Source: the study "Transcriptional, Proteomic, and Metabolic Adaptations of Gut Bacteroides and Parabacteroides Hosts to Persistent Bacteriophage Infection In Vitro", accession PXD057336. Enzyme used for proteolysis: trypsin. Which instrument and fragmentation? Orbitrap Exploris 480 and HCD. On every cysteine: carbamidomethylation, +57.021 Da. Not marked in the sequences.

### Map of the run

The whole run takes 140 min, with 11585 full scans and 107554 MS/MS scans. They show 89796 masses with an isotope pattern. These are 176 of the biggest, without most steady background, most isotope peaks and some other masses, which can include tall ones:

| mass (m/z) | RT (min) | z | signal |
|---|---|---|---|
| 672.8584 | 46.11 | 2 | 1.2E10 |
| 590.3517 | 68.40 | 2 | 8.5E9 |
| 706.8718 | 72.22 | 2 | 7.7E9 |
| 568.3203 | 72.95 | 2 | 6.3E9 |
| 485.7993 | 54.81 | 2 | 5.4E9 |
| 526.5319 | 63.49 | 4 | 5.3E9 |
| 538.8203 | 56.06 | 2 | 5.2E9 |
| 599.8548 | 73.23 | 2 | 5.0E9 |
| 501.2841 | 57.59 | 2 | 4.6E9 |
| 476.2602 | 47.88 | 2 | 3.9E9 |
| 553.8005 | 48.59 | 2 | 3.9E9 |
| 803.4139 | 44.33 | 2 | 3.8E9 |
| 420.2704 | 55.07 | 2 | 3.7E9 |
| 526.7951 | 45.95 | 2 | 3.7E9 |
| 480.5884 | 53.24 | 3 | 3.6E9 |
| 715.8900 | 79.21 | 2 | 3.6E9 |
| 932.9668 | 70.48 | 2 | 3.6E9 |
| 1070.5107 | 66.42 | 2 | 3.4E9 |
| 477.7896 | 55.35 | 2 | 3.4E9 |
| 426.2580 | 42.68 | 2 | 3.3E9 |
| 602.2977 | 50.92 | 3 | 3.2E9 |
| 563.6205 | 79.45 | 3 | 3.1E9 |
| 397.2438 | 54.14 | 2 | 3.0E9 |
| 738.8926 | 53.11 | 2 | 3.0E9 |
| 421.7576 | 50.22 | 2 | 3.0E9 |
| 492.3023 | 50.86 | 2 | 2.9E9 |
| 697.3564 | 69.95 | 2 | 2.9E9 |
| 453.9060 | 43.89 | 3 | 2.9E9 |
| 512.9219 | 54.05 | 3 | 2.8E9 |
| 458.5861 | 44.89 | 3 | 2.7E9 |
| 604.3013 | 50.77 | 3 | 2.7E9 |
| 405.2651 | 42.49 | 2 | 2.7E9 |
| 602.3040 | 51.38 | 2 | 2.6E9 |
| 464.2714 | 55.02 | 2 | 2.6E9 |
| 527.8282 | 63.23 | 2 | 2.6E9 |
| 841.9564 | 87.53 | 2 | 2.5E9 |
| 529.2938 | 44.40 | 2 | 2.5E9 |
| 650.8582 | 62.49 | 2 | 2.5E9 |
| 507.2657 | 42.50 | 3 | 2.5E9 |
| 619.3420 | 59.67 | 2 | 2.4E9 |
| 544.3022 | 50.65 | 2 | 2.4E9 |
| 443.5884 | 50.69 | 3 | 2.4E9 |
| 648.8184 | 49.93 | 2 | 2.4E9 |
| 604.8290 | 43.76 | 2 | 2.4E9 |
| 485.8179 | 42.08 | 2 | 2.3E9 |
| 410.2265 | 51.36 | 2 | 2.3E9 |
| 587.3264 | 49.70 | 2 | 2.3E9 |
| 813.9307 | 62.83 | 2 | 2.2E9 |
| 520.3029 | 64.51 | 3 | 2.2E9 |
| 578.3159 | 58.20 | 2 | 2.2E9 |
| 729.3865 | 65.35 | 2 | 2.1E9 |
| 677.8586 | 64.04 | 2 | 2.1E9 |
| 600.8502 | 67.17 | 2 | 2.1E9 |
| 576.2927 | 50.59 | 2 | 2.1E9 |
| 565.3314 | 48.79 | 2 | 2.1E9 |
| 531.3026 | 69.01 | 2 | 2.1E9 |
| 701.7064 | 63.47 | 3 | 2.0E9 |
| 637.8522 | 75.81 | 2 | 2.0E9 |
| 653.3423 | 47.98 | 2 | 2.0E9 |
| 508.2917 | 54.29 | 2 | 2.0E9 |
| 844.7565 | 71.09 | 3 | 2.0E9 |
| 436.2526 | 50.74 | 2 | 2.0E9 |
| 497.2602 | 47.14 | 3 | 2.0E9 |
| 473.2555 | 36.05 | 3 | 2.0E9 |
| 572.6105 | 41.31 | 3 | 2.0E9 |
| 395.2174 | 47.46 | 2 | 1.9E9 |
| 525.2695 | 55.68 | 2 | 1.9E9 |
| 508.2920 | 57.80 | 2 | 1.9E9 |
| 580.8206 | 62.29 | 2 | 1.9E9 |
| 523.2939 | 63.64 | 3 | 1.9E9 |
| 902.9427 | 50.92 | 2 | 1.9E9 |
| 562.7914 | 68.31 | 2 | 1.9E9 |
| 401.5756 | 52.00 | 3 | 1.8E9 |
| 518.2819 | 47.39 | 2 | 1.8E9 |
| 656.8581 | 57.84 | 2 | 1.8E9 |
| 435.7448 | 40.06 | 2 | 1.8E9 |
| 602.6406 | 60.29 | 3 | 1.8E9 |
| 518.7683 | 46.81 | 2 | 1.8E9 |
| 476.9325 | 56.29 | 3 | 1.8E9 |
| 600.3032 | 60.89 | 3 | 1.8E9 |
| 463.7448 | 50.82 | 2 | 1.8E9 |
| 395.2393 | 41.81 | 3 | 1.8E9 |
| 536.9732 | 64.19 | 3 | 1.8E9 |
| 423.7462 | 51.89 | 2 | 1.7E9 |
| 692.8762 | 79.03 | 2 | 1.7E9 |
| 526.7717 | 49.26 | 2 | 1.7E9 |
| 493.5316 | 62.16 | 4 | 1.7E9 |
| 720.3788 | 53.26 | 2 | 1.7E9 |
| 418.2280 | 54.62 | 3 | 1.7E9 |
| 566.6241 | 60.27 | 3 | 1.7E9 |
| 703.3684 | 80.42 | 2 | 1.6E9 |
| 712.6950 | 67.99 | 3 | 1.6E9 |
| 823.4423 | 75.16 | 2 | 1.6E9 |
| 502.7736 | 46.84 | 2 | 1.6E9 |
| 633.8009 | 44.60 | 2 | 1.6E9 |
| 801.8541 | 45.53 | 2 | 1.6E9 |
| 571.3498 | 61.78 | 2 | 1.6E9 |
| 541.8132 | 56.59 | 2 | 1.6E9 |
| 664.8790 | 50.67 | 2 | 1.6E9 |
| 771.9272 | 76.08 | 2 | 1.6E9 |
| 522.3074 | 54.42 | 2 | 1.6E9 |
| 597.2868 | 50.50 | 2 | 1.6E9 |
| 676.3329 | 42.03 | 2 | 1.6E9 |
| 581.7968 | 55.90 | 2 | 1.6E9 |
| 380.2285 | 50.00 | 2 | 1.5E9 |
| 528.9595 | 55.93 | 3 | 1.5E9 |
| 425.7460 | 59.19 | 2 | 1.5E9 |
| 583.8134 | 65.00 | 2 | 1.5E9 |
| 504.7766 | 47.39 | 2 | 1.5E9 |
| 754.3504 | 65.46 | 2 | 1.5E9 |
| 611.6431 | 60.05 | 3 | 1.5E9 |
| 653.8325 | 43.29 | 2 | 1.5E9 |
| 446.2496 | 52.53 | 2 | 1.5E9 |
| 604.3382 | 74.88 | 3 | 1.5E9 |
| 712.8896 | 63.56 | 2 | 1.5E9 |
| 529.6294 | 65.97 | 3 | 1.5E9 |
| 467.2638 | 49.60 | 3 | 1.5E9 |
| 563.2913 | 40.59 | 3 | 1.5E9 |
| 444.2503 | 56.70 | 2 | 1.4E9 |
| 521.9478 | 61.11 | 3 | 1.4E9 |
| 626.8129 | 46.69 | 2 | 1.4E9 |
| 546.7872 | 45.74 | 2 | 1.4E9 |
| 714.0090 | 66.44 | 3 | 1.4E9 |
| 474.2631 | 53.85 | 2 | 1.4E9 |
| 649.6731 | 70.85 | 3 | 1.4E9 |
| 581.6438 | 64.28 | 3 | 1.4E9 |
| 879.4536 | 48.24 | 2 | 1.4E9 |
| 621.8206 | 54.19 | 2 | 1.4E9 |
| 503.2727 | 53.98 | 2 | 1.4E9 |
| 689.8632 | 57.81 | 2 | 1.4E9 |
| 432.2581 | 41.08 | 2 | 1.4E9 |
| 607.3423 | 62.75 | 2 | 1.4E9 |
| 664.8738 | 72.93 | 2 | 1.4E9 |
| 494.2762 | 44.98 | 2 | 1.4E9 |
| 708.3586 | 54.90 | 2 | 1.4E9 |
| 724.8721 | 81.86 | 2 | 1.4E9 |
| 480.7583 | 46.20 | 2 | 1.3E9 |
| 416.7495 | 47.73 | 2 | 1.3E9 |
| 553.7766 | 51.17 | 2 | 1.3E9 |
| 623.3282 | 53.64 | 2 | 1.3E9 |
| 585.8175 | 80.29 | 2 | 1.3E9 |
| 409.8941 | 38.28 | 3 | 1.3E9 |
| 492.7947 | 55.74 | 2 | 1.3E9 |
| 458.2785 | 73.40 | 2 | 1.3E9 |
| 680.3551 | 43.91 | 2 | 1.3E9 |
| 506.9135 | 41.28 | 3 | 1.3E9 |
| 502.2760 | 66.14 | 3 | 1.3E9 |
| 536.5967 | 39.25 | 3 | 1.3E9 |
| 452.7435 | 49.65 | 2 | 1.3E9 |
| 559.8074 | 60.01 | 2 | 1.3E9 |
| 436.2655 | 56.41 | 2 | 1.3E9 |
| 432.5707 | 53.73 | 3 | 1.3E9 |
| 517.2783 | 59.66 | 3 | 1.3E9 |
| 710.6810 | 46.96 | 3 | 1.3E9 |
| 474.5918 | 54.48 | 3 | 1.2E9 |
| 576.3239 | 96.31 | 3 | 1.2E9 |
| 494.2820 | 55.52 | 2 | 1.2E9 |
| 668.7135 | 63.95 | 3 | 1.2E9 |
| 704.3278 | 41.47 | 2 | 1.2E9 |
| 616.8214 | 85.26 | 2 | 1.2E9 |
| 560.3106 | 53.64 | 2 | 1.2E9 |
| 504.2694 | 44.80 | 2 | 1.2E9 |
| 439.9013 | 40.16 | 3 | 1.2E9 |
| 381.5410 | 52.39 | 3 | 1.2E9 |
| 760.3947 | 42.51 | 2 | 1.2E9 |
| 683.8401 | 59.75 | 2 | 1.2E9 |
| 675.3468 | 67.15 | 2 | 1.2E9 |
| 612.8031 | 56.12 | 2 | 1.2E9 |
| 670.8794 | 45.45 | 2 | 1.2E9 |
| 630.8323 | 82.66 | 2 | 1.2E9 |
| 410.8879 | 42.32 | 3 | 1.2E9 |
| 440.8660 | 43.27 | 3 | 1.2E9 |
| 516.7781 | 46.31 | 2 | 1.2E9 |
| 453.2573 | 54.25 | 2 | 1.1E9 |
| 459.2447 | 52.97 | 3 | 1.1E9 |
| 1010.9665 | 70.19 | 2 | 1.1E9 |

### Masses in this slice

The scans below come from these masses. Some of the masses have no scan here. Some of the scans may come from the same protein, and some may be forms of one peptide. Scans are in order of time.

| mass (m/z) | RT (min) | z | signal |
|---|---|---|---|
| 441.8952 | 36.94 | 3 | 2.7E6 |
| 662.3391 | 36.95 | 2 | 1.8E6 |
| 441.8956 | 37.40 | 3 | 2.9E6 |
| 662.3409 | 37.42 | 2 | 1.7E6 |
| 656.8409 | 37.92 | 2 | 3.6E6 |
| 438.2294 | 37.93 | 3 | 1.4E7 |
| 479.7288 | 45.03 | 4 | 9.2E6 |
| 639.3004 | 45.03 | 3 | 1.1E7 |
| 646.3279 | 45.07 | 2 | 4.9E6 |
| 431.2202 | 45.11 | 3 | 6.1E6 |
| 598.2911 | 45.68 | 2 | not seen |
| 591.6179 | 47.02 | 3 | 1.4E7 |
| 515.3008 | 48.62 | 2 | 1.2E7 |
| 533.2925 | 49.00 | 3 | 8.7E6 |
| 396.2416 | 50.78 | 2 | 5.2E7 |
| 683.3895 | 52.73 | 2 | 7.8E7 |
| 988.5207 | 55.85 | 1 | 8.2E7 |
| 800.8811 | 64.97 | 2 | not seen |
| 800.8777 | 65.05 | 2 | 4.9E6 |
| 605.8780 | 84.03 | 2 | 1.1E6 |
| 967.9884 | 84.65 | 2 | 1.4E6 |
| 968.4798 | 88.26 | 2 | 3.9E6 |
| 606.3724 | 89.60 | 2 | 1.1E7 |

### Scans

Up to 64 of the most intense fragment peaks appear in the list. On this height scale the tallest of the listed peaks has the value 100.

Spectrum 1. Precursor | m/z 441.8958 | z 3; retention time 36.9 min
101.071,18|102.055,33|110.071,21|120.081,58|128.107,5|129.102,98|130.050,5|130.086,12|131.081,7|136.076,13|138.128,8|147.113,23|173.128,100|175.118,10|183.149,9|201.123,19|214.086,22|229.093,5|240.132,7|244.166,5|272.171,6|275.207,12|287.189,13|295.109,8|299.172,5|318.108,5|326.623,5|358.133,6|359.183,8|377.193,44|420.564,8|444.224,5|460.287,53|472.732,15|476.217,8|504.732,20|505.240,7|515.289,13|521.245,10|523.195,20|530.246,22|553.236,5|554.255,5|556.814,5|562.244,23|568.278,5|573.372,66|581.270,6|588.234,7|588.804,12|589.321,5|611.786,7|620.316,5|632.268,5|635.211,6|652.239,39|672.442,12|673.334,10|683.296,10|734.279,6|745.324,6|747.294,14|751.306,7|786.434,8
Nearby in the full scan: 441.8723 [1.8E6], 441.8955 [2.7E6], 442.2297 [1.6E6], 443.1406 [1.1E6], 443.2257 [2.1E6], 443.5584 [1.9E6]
Assignments: y1 = 147.113, y2 = 275.207, y4 = 460.287, y5 = 573.372, y5^2+ = 287.189, y6 = 672.442, y9^2+ = 515.289, y10^2+ = 588.804, b2 = 295.109, b4 = 523.195, b5 = 652.239, b6 = 751.306, y1-18 = 129.102, y1-17 = 130.086, b5-17 = 635.211, b6-17 = 734.279, prec-64^3+ = 420.564, internal-IGQ = 299.172, internal-NNE = 358.133, immonium Q = 101.071, immonium E = 102.055, immonium F = 120.081
Match: FM[+15.9949]NNEVIGQKK
Conf.: 0.99

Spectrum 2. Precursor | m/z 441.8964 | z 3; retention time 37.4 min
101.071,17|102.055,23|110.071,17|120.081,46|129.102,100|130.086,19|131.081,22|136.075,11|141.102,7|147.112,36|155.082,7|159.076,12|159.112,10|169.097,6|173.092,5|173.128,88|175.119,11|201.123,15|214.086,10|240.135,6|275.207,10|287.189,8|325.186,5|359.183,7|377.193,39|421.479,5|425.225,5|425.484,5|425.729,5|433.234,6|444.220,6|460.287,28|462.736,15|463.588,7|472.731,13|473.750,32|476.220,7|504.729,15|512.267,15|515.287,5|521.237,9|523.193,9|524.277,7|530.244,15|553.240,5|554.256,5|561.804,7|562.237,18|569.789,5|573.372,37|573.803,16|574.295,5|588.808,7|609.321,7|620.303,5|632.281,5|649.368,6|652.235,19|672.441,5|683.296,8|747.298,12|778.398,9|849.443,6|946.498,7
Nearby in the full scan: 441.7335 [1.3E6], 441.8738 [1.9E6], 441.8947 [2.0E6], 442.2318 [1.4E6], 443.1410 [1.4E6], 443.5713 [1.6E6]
The same precursor as scan 1 and at about the same time. Recurring here: that scan's y1, y2, y4, y5, y5^2+, y6, y9^2+ and y10^2+.
Assignments: y1 = 147.112, y2 = 275.207, y4 = 460.287, y5 = 573.372, y5^2+ = 287.189, y6 = 672.441, y9^2+ = 515.287, y10^2+ = 588.808, b4 = 523.193, b5 = 652.235, y1-18 = 129.102, y1-17 = 130.086, immonium Q = 101.071, immonium E = 102.055, immonium F = 120.081
Match: FM[+15.9949]NNEVIGQKK
Conf.: 0.99

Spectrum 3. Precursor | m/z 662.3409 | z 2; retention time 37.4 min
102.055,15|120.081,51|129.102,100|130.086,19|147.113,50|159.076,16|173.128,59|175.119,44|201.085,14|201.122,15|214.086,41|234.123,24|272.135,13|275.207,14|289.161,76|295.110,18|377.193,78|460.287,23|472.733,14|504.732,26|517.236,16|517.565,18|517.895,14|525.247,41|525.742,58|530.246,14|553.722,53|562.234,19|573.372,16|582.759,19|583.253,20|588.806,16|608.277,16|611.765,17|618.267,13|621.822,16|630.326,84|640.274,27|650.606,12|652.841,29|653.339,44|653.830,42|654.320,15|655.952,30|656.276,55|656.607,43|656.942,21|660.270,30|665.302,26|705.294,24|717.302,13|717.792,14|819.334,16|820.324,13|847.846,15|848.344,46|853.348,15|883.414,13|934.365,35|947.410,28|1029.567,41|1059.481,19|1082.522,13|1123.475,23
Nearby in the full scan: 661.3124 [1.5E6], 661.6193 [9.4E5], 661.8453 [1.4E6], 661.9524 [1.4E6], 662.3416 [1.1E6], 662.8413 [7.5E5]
Same neutral mass as scan 2, at another charge and at about the same time. The peaks in common include that scan's y1, y2, y4, y5 and y10^2+.
Assignments: y1 = 147.113, y2 = 275.207, y4 = 460.287, y5 = 573.372, y9 = 1029.567, y10^2+ = 588.806, b2 = 295.110, y1-18 = 129.102, y1-17 = 130.086, prec-18^2+ = 653.339, prec-17^2+ = 653.830, immonium E = 102.055, immonium F = 120.081
Match: FM[+15.9949]NNEVIGQKK
Conf.: 0.99

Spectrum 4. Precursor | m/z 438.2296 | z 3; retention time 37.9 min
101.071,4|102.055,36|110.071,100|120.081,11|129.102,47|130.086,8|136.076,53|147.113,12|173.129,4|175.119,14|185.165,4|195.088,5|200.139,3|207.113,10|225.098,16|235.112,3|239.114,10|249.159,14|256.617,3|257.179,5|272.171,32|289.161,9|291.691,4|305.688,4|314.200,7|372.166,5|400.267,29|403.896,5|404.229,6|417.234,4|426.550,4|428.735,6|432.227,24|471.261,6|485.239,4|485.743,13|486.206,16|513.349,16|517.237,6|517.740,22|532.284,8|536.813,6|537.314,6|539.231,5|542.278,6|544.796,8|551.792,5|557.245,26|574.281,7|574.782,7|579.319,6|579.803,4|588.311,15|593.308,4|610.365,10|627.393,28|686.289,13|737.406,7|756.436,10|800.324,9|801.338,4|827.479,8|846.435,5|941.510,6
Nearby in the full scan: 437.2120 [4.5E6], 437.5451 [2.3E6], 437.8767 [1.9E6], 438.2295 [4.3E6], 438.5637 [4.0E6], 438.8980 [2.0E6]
Assignments: y1 = 175.119, y2 = 272.171, y3 = 400.267, y4 = 513.349, y4^2+ = 257.179, y5 = 627.393, y5^2+ = 314.200, y6 = 756.436, y7 = 827.479, y8 = 941.510, y8^2+ = 471.261, y9^2+ = 544.796, y10^2+ = 588.311, b2 = 225.098, b3 = 372.166, b4 = 486.206, b5 = 557.245, b6 = 686.289, b7 = 800.324, y5-17 = 610.365, y5-17^2+ = 305.688, y10-17^2+ = 579.803, b5-18 = 539.231, prec-18^3+ = 432.227, immonium E = 102.055, immonium H = 110.071, immonium F = 120.081
Match: HSFNAENIKPR
Conf.: 0.99

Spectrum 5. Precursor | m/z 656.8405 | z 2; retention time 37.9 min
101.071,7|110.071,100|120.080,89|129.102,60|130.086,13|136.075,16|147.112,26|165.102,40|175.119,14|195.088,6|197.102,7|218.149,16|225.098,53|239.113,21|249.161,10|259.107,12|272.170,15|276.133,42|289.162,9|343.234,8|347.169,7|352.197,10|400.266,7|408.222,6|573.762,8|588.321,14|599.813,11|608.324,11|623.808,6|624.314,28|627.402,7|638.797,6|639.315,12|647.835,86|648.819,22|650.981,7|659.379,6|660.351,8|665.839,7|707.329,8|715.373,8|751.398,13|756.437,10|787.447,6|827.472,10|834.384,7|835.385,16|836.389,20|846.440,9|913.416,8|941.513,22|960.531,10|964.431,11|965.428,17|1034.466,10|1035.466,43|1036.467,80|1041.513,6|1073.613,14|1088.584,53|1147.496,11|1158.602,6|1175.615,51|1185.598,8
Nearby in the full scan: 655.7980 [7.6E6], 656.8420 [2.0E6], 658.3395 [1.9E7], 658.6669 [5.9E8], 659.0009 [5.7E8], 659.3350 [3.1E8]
The same neutral mass as scan 4, in a different charge state and at about the same time. The peaks in common include that scan's b2, y1, y2, y3, y6, y7 and y8.
Assignments: y1 = 175.119, y2 = 272.170, y3 = 400.266, y6 = 756.437, y7 = 827.472, y8 = 941.513, y9 = 1088.584, y10 = 1175.615, b2 = 225.098, b8 = 913.416, b9 = 1041.513, a2 = 197.102, prec-18^2+ = 647.835, immonium H = 110.071, immonium F = 120.080
Match: HSFNAENIKPR
Conf.: 0.99

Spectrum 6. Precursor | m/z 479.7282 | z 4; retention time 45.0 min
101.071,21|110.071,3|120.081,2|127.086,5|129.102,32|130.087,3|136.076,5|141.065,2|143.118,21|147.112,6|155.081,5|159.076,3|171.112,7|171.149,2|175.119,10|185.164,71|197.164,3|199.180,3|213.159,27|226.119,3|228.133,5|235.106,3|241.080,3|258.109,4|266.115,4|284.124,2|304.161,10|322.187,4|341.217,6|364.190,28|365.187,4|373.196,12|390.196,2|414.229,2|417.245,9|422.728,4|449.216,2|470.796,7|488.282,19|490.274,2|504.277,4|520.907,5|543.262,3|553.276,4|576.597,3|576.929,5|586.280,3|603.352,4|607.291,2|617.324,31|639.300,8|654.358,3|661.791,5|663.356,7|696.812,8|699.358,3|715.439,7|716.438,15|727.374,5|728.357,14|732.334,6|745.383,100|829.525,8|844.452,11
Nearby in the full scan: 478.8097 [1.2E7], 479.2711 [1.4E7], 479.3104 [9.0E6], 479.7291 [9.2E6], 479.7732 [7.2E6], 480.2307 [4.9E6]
Assignments: y1 = 147.112, y4 = 449.216, y5 = 586.280, y6 = 699.358, y7^2+ = 414.229, y9^2+ = 553.276, y12^2+ = 696.812, y13^2+ = 732.334, y14^3+ = 520.907, b2 = 171.112, b7 = 639.300, y1-18 = 129.102, y1-17 = 130.087, a2 = 143.118, immonium Q = 101.071, immonium H = 110.071, immonium Y = 136.076
Match: GLQGPADGDYDKLHACAK
Conf.: 0.90
Another precursor seems to contribute: LVQEALER, charge 2, m/z 479.27; its peaks: y1 = 175.119, b2 = 213.159, y2 = 304.161, b3 = 341.217, y3 = 417.245, y4 = 488.282, y5 = 617.324, y6 = 745.383, y7 = 844.452

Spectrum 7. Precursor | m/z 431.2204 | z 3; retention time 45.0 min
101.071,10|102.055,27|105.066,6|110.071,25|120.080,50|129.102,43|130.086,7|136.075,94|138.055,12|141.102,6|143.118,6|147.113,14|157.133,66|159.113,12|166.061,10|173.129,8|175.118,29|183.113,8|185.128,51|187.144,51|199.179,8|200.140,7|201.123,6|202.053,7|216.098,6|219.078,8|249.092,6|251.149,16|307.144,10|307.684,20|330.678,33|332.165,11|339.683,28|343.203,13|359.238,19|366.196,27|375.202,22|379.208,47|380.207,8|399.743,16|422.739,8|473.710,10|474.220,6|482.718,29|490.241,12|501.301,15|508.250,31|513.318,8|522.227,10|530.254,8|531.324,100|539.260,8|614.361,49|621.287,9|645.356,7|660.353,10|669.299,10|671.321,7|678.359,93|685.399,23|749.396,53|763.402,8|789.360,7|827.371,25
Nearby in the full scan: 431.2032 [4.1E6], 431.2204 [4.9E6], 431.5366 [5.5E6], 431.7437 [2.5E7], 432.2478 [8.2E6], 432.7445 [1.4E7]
Assignments: y1 = 147.113, y2 = 307.144, y5 = 669.299, y7 = 827.371, y8^2+ = 482.718, y9^2+ = 539.260, y1-18 = 129.102, y1-17 = 130.086, y8-18^2+ = 473.710, y9-18^2+ = 530.254, a2 = 187.144, immonium Q = 101.071, immonium H = 110.071, immonium F = 120.080
Match: TLIHSAFSQCK
Conf.: 0.99

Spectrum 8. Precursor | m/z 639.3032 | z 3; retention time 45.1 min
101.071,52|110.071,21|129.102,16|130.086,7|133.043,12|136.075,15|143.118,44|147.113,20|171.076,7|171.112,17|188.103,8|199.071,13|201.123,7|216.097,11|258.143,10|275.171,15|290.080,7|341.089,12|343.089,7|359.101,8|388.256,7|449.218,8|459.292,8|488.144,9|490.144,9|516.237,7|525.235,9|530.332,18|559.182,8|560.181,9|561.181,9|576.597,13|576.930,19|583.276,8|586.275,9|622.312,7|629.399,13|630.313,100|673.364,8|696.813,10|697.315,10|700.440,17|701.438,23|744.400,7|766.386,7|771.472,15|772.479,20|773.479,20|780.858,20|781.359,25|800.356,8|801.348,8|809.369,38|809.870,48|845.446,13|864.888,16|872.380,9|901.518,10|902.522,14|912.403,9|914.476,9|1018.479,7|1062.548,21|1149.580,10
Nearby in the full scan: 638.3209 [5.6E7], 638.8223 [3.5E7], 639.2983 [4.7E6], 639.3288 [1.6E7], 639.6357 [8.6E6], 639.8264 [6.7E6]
Same neutral mass as scan 6, in a different charge state and at about the same time. Shared peaks include that scan's b2, y1, y4, y5 and y12^2+.
Assignments: y1 = 147.113, y4 = 449.218, y5 = 586.275, y12^2+ = 696.813, y14^2+ = 780.858, y15^2+ = 809.369, b2 = 171.112, y1-18 = 129.102, y1-17 = 130.086, y2-17 = 201.123, y15-18^2+ = 800.356, y16-17^2+ = 864.888, a2 = 143.118, immonium Q = 101.071, immonium H = 110.071, immonium C(cam) = 133.043, immonium Y = 136.075, y12^2+ isotope = 697.315, y14^2+ isotope = 781.359, y15^2+ isotope = 809.870
Match: GLQGPADGDYDKLHACAK
Conf.: 0.90
Another precursor seems to contribute: QSCEAAVAAIQK, charge 2, m/z 638.32; its peaks: b2 = 216.097, y2 = 275.171, y3 = 388.256, y4 = 459.292, y5 = 530.332, y6 = 629.399, y8 = 771.472

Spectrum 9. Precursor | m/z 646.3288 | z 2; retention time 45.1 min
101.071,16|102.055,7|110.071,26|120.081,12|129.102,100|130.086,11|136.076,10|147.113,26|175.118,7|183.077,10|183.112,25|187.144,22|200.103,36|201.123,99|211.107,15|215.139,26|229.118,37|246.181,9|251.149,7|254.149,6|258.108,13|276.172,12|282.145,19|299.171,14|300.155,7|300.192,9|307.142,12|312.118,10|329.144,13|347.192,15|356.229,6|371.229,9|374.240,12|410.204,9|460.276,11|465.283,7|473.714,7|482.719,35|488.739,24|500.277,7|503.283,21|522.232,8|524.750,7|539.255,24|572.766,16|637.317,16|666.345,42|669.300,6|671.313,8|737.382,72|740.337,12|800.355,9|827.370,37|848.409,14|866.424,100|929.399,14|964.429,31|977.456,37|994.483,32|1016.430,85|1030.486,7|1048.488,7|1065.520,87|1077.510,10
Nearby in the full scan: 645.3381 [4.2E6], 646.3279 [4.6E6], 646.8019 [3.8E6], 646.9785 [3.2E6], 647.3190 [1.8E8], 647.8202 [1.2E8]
The same neutral mass as scan 7, in a different charge state and at about the same time. Recurring here: scan 7's y1, y2, y5, y7, y8^2+ and y9^2+.
Assignments: y1 = 147.113, y2 = 307.142, y4 = 522.232, y5 = 669.300, y6 = 740.337, y7 = 827.370, y8 = 964.429, y8^2+ = 482.719, y9 = 1077.510, y9^2+ = 539.255, b2 = 215.139, b4 = 465.283, y1-18 = 129.102, y1-17 = 130.086, y8-18^2+ = 473.714, a2 = 187.144, prec-18^2+ = 637.317, immonium Q = 101.071, immonium H = 110.071, immonium F = 120.081
Match: TLIHSAFSQCK
Conf.: 0.99
Another precursor seems to contribute: EVAQEAYEQVK, charge 2, m/z 647.32; its peaks: b2 = 229.118, y2 = 246.181, b3 = 300.155, y3 = 374.240, y4 = 503.283, y5 = 666.345, y6 = 737.382, y7 = 866.424, y8 = 994.483, y9 = 1065.520

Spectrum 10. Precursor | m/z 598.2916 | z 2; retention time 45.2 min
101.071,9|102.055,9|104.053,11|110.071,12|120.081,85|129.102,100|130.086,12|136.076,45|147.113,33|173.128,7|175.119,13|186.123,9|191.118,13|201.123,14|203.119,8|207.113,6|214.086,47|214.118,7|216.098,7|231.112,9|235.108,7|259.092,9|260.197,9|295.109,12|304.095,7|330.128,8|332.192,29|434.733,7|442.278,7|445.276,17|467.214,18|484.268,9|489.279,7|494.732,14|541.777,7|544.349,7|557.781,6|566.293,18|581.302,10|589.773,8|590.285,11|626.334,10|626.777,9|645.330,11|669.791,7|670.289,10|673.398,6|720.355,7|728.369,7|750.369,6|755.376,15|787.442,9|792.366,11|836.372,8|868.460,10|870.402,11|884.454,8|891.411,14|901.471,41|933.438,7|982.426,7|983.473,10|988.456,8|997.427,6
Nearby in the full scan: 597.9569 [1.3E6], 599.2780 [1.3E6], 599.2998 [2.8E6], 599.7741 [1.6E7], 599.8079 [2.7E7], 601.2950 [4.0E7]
Compared with scan 1, this peptide measures about 128.10 Da lighter. Shared peaks include scan 1's b2 and y1. Moved by the same mass: scan 1's y4 to 332.192 (y3 here), y5 to 445.276 (y4 here), y6 to 544.349 (y5 here).
Assignments: y1 = 147.113, y3 = 332.192, y4 = 445.276, y5 = 544.349, y6 = 673.398, y7 = 787.442, y8 = 901.471, b2 = 295.109, y1-18 = 129.102, y1-17 = 130.086, y8-17 = 884.454, b2-64 = 231.112, prec-64^2+ = 566.293, prec-17^2+ = 589.773, immonium Q = 101.071, immonium E = 102.055, immonium M = 104.053, immonium F = 120.081
Match: FM[+15.9949]NNEVIGQK
Conf.: 0.99

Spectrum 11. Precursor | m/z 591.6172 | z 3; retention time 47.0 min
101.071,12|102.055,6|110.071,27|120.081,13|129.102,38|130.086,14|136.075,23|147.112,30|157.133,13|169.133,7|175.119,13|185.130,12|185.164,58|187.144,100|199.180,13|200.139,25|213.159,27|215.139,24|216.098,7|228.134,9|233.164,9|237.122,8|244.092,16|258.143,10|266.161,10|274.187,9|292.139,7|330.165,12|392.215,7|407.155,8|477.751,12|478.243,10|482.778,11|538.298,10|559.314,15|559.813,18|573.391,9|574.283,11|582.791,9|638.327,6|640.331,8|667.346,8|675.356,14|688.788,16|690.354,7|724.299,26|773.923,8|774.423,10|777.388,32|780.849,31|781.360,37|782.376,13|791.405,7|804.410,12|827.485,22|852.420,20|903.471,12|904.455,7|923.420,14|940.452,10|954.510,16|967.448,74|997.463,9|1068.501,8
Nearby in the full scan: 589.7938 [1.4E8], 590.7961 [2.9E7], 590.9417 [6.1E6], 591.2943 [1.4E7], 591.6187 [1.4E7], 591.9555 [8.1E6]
Assignments: y1 = 147.112, y12^2+ = 688.788, y14^2+ = 780.849, b2 = 213.159, y1-18 = 129.102, y1-17 = 130.086, y2-17 = 258.143, a2 = 185.164, internal-AGD = 244.092, immonium Q = 101.071, immonium E = 102.055, immonium H = 110.071, immonium Y = 136.075
Match: LVIAGDADHQDEYAQK
Conf.: 0.90

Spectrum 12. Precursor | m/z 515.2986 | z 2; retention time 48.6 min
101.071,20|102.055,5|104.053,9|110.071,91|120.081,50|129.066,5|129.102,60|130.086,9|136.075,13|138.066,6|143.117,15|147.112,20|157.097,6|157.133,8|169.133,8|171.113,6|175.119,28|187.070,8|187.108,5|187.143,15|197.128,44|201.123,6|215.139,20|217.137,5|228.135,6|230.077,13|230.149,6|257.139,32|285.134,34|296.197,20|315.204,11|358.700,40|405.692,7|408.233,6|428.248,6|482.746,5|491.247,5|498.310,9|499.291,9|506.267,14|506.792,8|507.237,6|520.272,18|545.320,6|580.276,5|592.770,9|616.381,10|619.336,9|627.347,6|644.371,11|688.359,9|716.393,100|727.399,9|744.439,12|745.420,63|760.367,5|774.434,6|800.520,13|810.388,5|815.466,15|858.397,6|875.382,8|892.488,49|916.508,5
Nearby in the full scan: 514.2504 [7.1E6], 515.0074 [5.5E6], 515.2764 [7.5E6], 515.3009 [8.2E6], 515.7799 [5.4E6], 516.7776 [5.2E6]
Assignments: y1 = 147.112, y5 = 520.272, y6 = 619.336, y7 = 716.393, y7^2+ = 358.700, y8 = 815.466, y8^2+ = 408.233, y9 = 916.508, b2 = 215.139, y1-18 = 129.102, y1-17 = 130.086, y2-17 = 187.108, b2-18 = 197.128, b3-18 = 296.197, a2 = 187.143
Match: LTVPVTNTGK
Conf.: 0.99
Another precursor seems to contribute: KVEAAQFVATHDGEVCPAK, charge 4, m/z 515.01; its peaks: y3 = 315.204, b4 = 428.248, b6 = 627.347, y7 = 760.367

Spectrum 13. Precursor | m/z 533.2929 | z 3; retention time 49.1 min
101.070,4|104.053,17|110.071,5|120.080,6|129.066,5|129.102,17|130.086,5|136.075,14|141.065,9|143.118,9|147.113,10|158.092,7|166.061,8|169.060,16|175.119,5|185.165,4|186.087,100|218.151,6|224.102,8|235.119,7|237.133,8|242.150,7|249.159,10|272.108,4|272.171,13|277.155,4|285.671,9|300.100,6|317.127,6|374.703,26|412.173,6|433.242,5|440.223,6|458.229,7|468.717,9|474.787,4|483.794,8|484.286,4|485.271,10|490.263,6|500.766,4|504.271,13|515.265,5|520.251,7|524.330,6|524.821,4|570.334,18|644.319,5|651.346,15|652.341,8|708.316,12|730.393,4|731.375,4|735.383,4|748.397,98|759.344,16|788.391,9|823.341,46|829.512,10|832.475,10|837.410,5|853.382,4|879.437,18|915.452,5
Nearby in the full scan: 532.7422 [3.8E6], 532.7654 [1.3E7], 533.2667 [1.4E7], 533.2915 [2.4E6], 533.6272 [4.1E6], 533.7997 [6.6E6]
Assignments: y1 = 175.119, y5 = 570.334, y5^2+ = 285.671, y13^2+ = 735.383, b8 = 915.452, b8^2+ = 458.229, y1-17 = 158.092, y5-17^2+ = 277.155, b4-17 = 440.223, immonium Q = 101.070
Match: KGDRTDIELPAVQR
Conf.: 0.90
Another precursor seems to contribute: ANMPFANTAK, charge 2, m/z 532.77; its peaks: y1 = 147.113, b2 = 186.087, y2 = 218.151, b3 = 317.127, y4 = 433.242, y6 = 651.346, y7 = 748.397, y8 = 879.437

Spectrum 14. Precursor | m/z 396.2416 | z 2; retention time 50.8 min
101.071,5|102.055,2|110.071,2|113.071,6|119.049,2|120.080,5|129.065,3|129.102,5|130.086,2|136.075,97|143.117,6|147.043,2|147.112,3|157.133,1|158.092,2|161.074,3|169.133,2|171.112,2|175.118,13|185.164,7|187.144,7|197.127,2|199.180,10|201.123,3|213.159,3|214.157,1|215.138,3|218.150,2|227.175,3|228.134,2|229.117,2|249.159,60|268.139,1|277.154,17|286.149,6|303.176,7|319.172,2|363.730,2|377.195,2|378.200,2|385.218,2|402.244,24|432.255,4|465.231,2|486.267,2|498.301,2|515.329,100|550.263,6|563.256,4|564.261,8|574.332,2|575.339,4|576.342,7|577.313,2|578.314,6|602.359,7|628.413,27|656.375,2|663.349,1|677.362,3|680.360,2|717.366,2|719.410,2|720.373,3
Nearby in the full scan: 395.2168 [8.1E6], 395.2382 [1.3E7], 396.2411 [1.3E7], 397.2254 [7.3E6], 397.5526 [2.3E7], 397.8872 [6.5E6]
Assignments: y1 = 175.118, y4 = 402.244, y5 = 515.329, y6 = 628.413, b2 = 277.154, y1-17 = 158.092, y4-17 = 385.218, y5-17 = 498.301, a2 = 249.159, internal-AV-28 = 143.117, internal-AV = 171.112, internal-IL-28 = 199.180, internal-IL = 227.175, internal-AVG = 228.134, immonium Y = 136.075
Match: YILAVGR
Conf.: 0.65

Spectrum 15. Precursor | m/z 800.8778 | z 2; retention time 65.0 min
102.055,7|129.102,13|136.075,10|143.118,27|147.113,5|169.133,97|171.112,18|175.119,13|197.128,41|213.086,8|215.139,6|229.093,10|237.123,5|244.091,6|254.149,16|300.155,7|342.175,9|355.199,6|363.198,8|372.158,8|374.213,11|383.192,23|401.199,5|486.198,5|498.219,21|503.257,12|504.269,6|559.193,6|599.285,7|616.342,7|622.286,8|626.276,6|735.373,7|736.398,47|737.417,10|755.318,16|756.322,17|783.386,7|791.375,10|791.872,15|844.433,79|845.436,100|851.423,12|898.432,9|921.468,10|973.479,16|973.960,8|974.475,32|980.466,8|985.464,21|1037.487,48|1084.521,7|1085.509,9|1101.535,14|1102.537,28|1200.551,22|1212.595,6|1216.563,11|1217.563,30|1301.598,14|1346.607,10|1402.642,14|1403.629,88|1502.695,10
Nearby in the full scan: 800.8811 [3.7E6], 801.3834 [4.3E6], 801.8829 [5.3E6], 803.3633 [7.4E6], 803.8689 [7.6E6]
Assignments: y1 = 175.119, y3 = 363.198, y6 = 736.398, y7 = 851.423, y8 = 980.466, y9 = 1037.487, y10 = 1200.551, y11 = 1301.598, b2 = 171.112, b3 = 300.155, b4 = 401.199, b4-18 = 383.192, a2 = 143.118, prec-18^2+ = 791.872, immonium E = 102.055, immonium Y = 136.075
Match: GIETYGEDPYLTSR
Conf.: 0.99

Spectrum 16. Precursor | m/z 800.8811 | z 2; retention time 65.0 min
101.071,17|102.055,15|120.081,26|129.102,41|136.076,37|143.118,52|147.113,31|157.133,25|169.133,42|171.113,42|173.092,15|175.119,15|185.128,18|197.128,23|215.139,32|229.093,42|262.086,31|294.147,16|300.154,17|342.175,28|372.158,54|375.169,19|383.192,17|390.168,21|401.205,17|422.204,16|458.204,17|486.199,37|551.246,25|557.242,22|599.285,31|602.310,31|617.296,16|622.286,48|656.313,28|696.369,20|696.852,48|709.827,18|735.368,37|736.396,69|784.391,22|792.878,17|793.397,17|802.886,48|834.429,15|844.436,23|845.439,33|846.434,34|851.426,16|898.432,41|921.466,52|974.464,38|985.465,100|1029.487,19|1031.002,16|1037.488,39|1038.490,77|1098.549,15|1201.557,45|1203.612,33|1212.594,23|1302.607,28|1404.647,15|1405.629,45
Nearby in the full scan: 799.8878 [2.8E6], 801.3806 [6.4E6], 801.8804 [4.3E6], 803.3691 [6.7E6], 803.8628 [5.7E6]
Same precursor as scan 15 and at about the same time. Shared peaks include that scan's b2, b3, b4, y1, y6, y7 and y9.
Assignments: y1 = 175.119, y6 = 736.396, y7 = 851.426, y9 = 1037.488, b2 = 171.113, b3 = 300.154, b4 = 401.205, b4-18 = 383.192, a2 = 143.118, immonium E = 102.055, immonium Y = 136.076
Match: GIETYGEDPYLTSR
Conf.: 0.99

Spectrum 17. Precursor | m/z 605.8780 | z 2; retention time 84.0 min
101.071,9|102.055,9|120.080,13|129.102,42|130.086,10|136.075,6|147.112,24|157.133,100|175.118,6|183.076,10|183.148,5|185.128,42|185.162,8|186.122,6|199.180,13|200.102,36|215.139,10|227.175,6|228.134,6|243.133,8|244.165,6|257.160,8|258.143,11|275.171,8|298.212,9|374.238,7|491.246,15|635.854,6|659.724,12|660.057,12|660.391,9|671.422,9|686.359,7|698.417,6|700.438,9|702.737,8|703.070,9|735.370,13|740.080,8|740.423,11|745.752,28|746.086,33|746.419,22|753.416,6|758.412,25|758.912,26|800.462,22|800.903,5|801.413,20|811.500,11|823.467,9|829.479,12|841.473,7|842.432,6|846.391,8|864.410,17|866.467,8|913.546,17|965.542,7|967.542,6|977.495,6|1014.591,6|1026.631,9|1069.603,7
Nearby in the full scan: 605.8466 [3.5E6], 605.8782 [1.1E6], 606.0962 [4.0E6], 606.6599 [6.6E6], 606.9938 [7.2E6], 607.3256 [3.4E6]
Assignments: y1 = 175.118, y6 = 671.422, y7 = 800.462, y8 = 913.546, y9 = 1026.631, b2 = 185.128, b3 = 298.212, a2 = 157.133, immonium E = 102.055
Match: IALLENGVIIR
Conf.: 0.99
Another precursor seems to contribute: AIEEPLRQIVANAGKEGAVVVQK, charge 4, m/z 605.60; its peaks: y1 = 147.112, y2 = 275.171, y3 = 374.238, y7 = 700.438, y8 = 829.479, y10 = 1014.591

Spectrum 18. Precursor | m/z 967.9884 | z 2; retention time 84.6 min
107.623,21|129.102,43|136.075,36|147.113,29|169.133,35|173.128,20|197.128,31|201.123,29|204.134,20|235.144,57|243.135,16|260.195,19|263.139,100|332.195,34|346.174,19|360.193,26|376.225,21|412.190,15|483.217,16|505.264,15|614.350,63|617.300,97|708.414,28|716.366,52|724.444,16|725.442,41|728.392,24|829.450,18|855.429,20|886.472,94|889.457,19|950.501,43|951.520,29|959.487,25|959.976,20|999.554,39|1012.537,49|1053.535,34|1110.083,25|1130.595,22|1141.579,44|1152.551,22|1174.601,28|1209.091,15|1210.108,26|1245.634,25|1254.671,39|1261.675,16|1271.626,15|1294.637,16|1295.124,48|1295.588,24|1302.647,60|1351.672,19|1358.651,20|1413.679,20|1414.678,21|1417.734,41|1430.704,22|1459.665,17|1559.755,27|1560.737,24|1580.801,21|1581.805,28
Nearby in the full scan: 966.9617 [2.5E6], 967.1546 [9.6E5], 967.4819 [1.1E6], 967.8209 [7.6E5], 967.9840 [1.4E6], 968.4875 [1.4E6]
Assignments: y1 = 147.113, y2 = 204.134, y4 = 332.195, y7 = 617.300, y8 = 716.366, y9 = 829.450, y10 = 886.472, y11 = 999.554, y12 = 1130.595, y13 = 1245.634, y14 = 1302.647, y15 = 1430.704, y16 = 1559.755, b2 = 263.139, b3 = 376.225, b4 = 505.264, y1-18 = 129.102, y15-17 = 1413.679, b13-17 = 1358.651, a2 = 235.144, internal-IE = 243.135, immonium Y = 136.075, y15-17 isotope = 1414.678
Match: YVIEQGDMLGLVGNNGAGK
Conf.: 0.99

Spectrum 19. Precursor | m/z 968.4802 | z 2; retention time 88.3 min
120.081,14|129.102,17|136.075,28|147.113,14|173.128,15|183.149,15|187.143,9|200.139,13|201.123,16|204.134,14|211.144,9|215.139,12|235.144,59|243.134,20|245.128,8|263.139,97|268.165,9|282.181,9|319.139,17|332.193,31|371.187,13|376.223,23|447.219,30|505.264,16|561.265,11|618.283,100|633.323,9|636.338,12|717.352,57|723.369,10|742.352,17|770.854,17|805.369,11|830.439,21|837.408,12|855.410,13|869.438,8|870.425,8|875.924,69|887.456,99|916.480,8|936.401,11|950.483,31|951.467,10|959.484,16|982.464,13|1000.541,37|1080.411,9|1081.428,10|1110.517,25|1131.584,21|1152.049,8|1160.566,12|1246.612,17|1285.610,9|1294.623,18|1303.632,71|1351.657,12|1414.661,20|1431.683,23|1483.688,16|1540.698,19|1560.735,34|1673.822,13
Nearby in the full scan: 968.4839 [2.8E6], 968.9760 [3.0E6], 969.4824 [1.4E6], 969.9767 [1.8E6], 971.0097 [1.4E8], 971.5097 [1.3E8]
Compared with scan 18, the neutral mass is about 0.98 Da heavier. The peaks in common include scan 18's b2, b3, b4, y1, y2 and y4. Shifted by that mass: scan 18's y7 to 618.283, y8 to 717.352, y9 to 830.439, y10 to 887.456, y11 to 1000.541.
Assignments: y1 = 147.113, y2 = 204.134, y4 = 332.193, y5 = 447.219, y6 = 561.265, y7 = 618.283, y8 = 717.352, y9 = 830.439, y10 = 887.456, y11 = 1000.541, y12 = 1131.584, y13 = 1246.612, y14 = 1303.632, y15 = 1431.683, y16 = 1560.735, y17 = 1673.822, y17^2+ = 837.408, b2 = 263.139, b3 = 376.223, b4 = 505.264, b5 = 633.323, b7 = 805.369, b8 = 936.401, y1-18 = 129.102, y10-17 = 870.425, y14-18 = 1285.610, y15-17 = 1414.661, b2-18 = 245.128, a2 = 235.144, prec-18^2+ = 959.484, internal-IE-28 = 215.139, internal-IE = 243.134, immonium Y = 136.075
Match: YVIEQGDMLGLVGNN[+0.9840]GAGK
Conf.: 0.98

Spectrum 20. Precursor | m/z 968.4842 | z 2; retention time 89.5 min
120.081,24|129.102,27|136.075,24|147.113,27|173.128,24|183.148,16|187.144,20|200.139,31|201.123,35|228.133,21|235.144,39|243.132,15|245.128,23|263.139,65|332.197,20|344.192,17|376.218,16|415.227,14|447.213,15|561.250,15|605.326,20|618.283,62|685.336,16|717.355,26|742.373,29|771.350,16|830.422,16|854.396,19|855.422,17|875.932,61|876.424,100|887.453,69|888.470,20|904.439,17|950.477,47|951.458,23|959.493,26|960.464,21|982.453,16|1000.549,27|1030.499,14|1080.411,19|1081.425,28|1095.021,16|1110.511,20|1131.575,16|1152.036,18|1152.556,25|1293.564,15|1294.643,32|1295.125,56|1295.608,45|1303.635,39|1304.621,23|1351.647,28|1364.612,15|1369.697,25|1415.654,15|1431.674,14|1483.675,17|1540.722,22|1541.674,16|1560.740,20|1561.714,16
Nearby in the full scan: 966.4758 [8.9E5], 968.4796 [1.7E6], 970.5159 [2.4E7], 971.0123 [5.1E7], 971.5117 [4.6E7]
The same precursor as scan 19. Recurring here: that scan's y8, y9, y10, y11, y12, y14, y15 and y16.
Assignments: y1 = 147.113, y4 = 332.197, y5 = 447.213, y7 = 618.283, y8 = 717.355, y9 = 830.422, y10 = 887.453, y11 = 1000.549, y12 = 1131.575, y14 = 1303.635, y15 = 1431.674, y16 = 1560.740, b2 = 263.139, b3 = 376.218, y1-18 = 129.102, b2-18 = 245.128, a2 = 235.144, immonium Y = 136.075
Match: YVIEQGDMLGLVGNN[+0.9840]GAGK
Conf.: 0.95

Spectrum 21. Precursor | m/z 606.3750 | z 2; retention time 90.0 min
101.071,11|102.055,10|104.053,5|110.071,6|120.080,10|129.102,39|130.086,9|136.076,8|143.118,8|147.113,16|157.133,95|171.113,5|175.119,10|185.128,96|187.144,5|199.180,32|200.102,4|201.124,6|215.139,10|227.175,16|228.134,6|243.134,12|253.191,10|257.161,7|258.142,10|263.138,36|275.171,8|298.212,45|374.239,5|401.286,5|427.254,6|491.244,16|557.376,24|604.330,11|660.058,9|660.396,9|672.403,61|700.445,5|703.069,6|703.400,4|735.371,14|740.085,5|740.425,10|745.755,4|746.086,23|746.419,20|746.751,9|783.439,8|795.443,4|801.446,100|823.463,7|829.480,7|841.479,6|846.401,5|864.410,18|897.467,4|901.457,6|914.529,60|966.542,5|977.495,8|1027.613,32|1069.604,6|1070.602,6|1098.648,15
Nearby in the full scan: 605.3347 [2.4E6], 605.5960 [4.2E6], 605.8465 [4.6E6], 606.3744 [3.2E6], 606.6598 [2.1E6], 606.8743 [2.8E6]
Against scan 17, the neutral mass is about 0.99 Da heavier. Recurring here: that scan's b2, b3 and y1. Moved by the same mass: that scan's y6 to 672.403, y7 to 801.446, y8 to 914.529, y9 to 1027.613.
Assignments: y1 = 175.119, y3 = 401.286, y5 = 557.376, y6 = 672.403, y7 = 801.446, y8 = 914.529, y9 = 1027.613, y10 = 1098.648, b2 = 185.128, b3 = 298.212, y7-18 = 783.439, a2 = 157.133, internal-LL-28 = 199.180, internal-LE-28 = 215.139, internal-LL = 227.175, internal-LE = 243.134, internal-ALLE = 427.254, immonium E = 102.055
Match: IALLEN[+0.9840]GVIIR
Conf.: 0.99

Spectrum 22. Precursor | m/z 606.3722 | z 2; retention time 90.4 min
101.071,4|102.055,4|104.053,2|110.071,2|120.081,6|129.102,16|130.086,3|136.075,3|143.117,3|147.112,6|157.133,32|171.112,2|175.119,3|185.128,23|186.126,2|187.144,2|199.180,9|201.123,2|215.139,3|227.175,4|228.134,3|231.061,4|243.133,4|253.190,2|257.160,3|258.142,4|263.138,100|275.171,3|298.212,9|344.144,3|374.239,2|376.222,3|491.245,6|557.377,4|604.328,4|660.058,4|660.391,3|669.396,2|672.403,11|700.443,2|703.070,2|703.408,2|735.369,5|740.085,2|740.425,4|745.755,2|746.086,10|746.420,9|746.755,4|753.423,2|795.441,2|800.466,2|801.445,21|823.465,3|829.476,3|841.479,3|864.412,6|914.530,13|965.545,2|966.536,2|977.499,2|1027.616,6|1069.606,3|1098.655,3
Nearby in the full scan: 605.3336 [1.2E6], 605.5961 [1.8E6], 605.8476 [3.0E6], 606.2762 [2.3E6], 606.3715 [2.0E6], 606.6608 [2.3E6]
Same precursor as scan 21 and at about the same time. Shared peaks include scan 21's b3, y1, y5, y6, y7, y8, y9 and y10.
Assignments: y1 = 175.119, y5 = 557.377, y6 = 672.403, y7 = 801.445, y8 = 914.530, y9 = 1027.616, y10 = 1098.655, b2 = 185.128, b3 = 298.212, a2 = 157.133, immonium E = 102.055
Match: IALLEN[+0.9840]GVIIR
Conf.: 0.99

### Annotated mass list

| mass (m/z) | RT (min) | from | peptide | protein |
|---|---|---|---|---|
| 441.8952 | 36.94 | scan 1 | FM[+15.9949]NNEVIGQKK | ABC transporter ATP-binding protein (A0AAQ0LM50) |
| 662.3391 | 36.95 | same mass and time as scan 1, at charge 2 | FM[+15.9949]NNEVIGQKK | ABC transporter ATP-binding protein (A0AAQ0LM50) |
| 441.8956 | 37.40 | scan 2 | FM[+15.9949]NNEVIGQKK | ABC transporter ATP-binding protein (A0AAQ0LM50) |
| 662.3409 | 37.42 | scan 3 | FM[+15.9949]NNEVIGQKK | ABC transporter ATP-binding protein (A0AAQ0LM50) |
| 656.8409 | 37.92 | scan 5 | HSFNAENIKPR | Glycoside hydrolase family 3 protein (A0A4Q5HG43) |
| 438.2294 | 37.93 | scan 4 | HSFNAENIKPR | Glycoside hydrolase family 3 protein (A0A4Q5HG43) |
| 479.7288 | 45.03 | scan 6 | GLQGPADGDYDKLHACAK | Glycoside hydrolase family 3 protein (A0A4Q5HG43) |
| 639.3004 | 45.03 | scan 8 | GLQGPADGDYDKLHACAK | Glycoside hydrolase family 3 protein (A0A4Q5HG43) |
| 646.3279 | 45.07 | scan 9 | TLIHSAFSQCK | Glycoside hydrolase family 3 protein (A0A4Q5HG43) |
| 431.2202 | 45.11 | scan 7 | TLIHSAFSQCK | Glycoside hydrolase family 3 protein (A0A4Q5HG43) |
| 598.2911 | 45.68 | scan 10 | FM[+15.9949]NNEVIGQK | ABC transporter ATP-binding protein (A0AAQ0LM50) |
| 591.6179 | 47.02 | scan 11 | LVIAGDADHQDEYAQK | Glycosyltransferase (A0AAQ0LP78) |
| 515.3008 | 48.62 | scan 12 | LTVPVTNTGK | Glycoside hydrolase family 3 protein (A0A4Q5HG43) |
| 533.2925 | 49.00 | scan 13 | KGDRTDIELPAVQR | Glycoside hydrolase family 3 protein (A0A4Q5HG43) |
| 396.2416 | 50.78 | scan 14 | YILAVGR (uncertain) | Glycosyltransferase (A0AAQ0LP78), if the peptide is right |
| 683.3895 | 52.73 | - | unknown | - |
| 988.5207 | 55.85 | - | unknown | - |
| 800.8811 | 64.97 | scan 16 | GIETYGEDPYLTSR | Glycoside hydrolase family 3 protein (A0A4Q5HG43) |
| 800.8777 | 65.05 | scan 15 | GIETYGEDPYLTSR | Glycoside hydrolase family 3 protein (A0A4Q5HG43) |
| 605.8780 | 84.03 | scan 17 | IALLENGVIIR | ABC transporter ATP-binding protein (A0AAQ0LM50) |
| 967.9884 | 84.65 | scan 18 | YVIEQGDMLGLVGNNGAGK | ABC transporter ATP-binding protein (A0AAQ0LM50) |
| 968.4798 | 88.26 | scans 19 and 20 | YVIEQGDMLGLVGNN[+0.9840]GAGK | ABC transporter ATP-binding protein (A0AAQ0LM50) |
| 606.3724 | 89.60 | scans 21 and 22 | IALLEN[+0.9840]GVIIR | ABC transporter ATP-binding protein (A0AAQ0LM50) |

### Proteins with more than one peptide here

- Scans 1, 2, 3, 10, 17, 18, 19, 20, 21 and 22: 4 peptides of ABC transporter ATP-binding protein (DWX27_12685, A0AAQ0LM50, Bacteroides intestinalis). These scans cover residues 22-40, 118-128 and 203-213 of its 281 residues.
- Scans 4, 5, 6, 7, 8, 9, 12, 13, 15 and 16: 6 peptides of Glycoside hydrolase family 3 protein (EAJ06_08250, A0A4Q5HG43, Bacteroides intestinalis). These scans cover residues 146-159, 167-184, 197-207, 443-453, 626-639 and 766-775 of its 862 residues.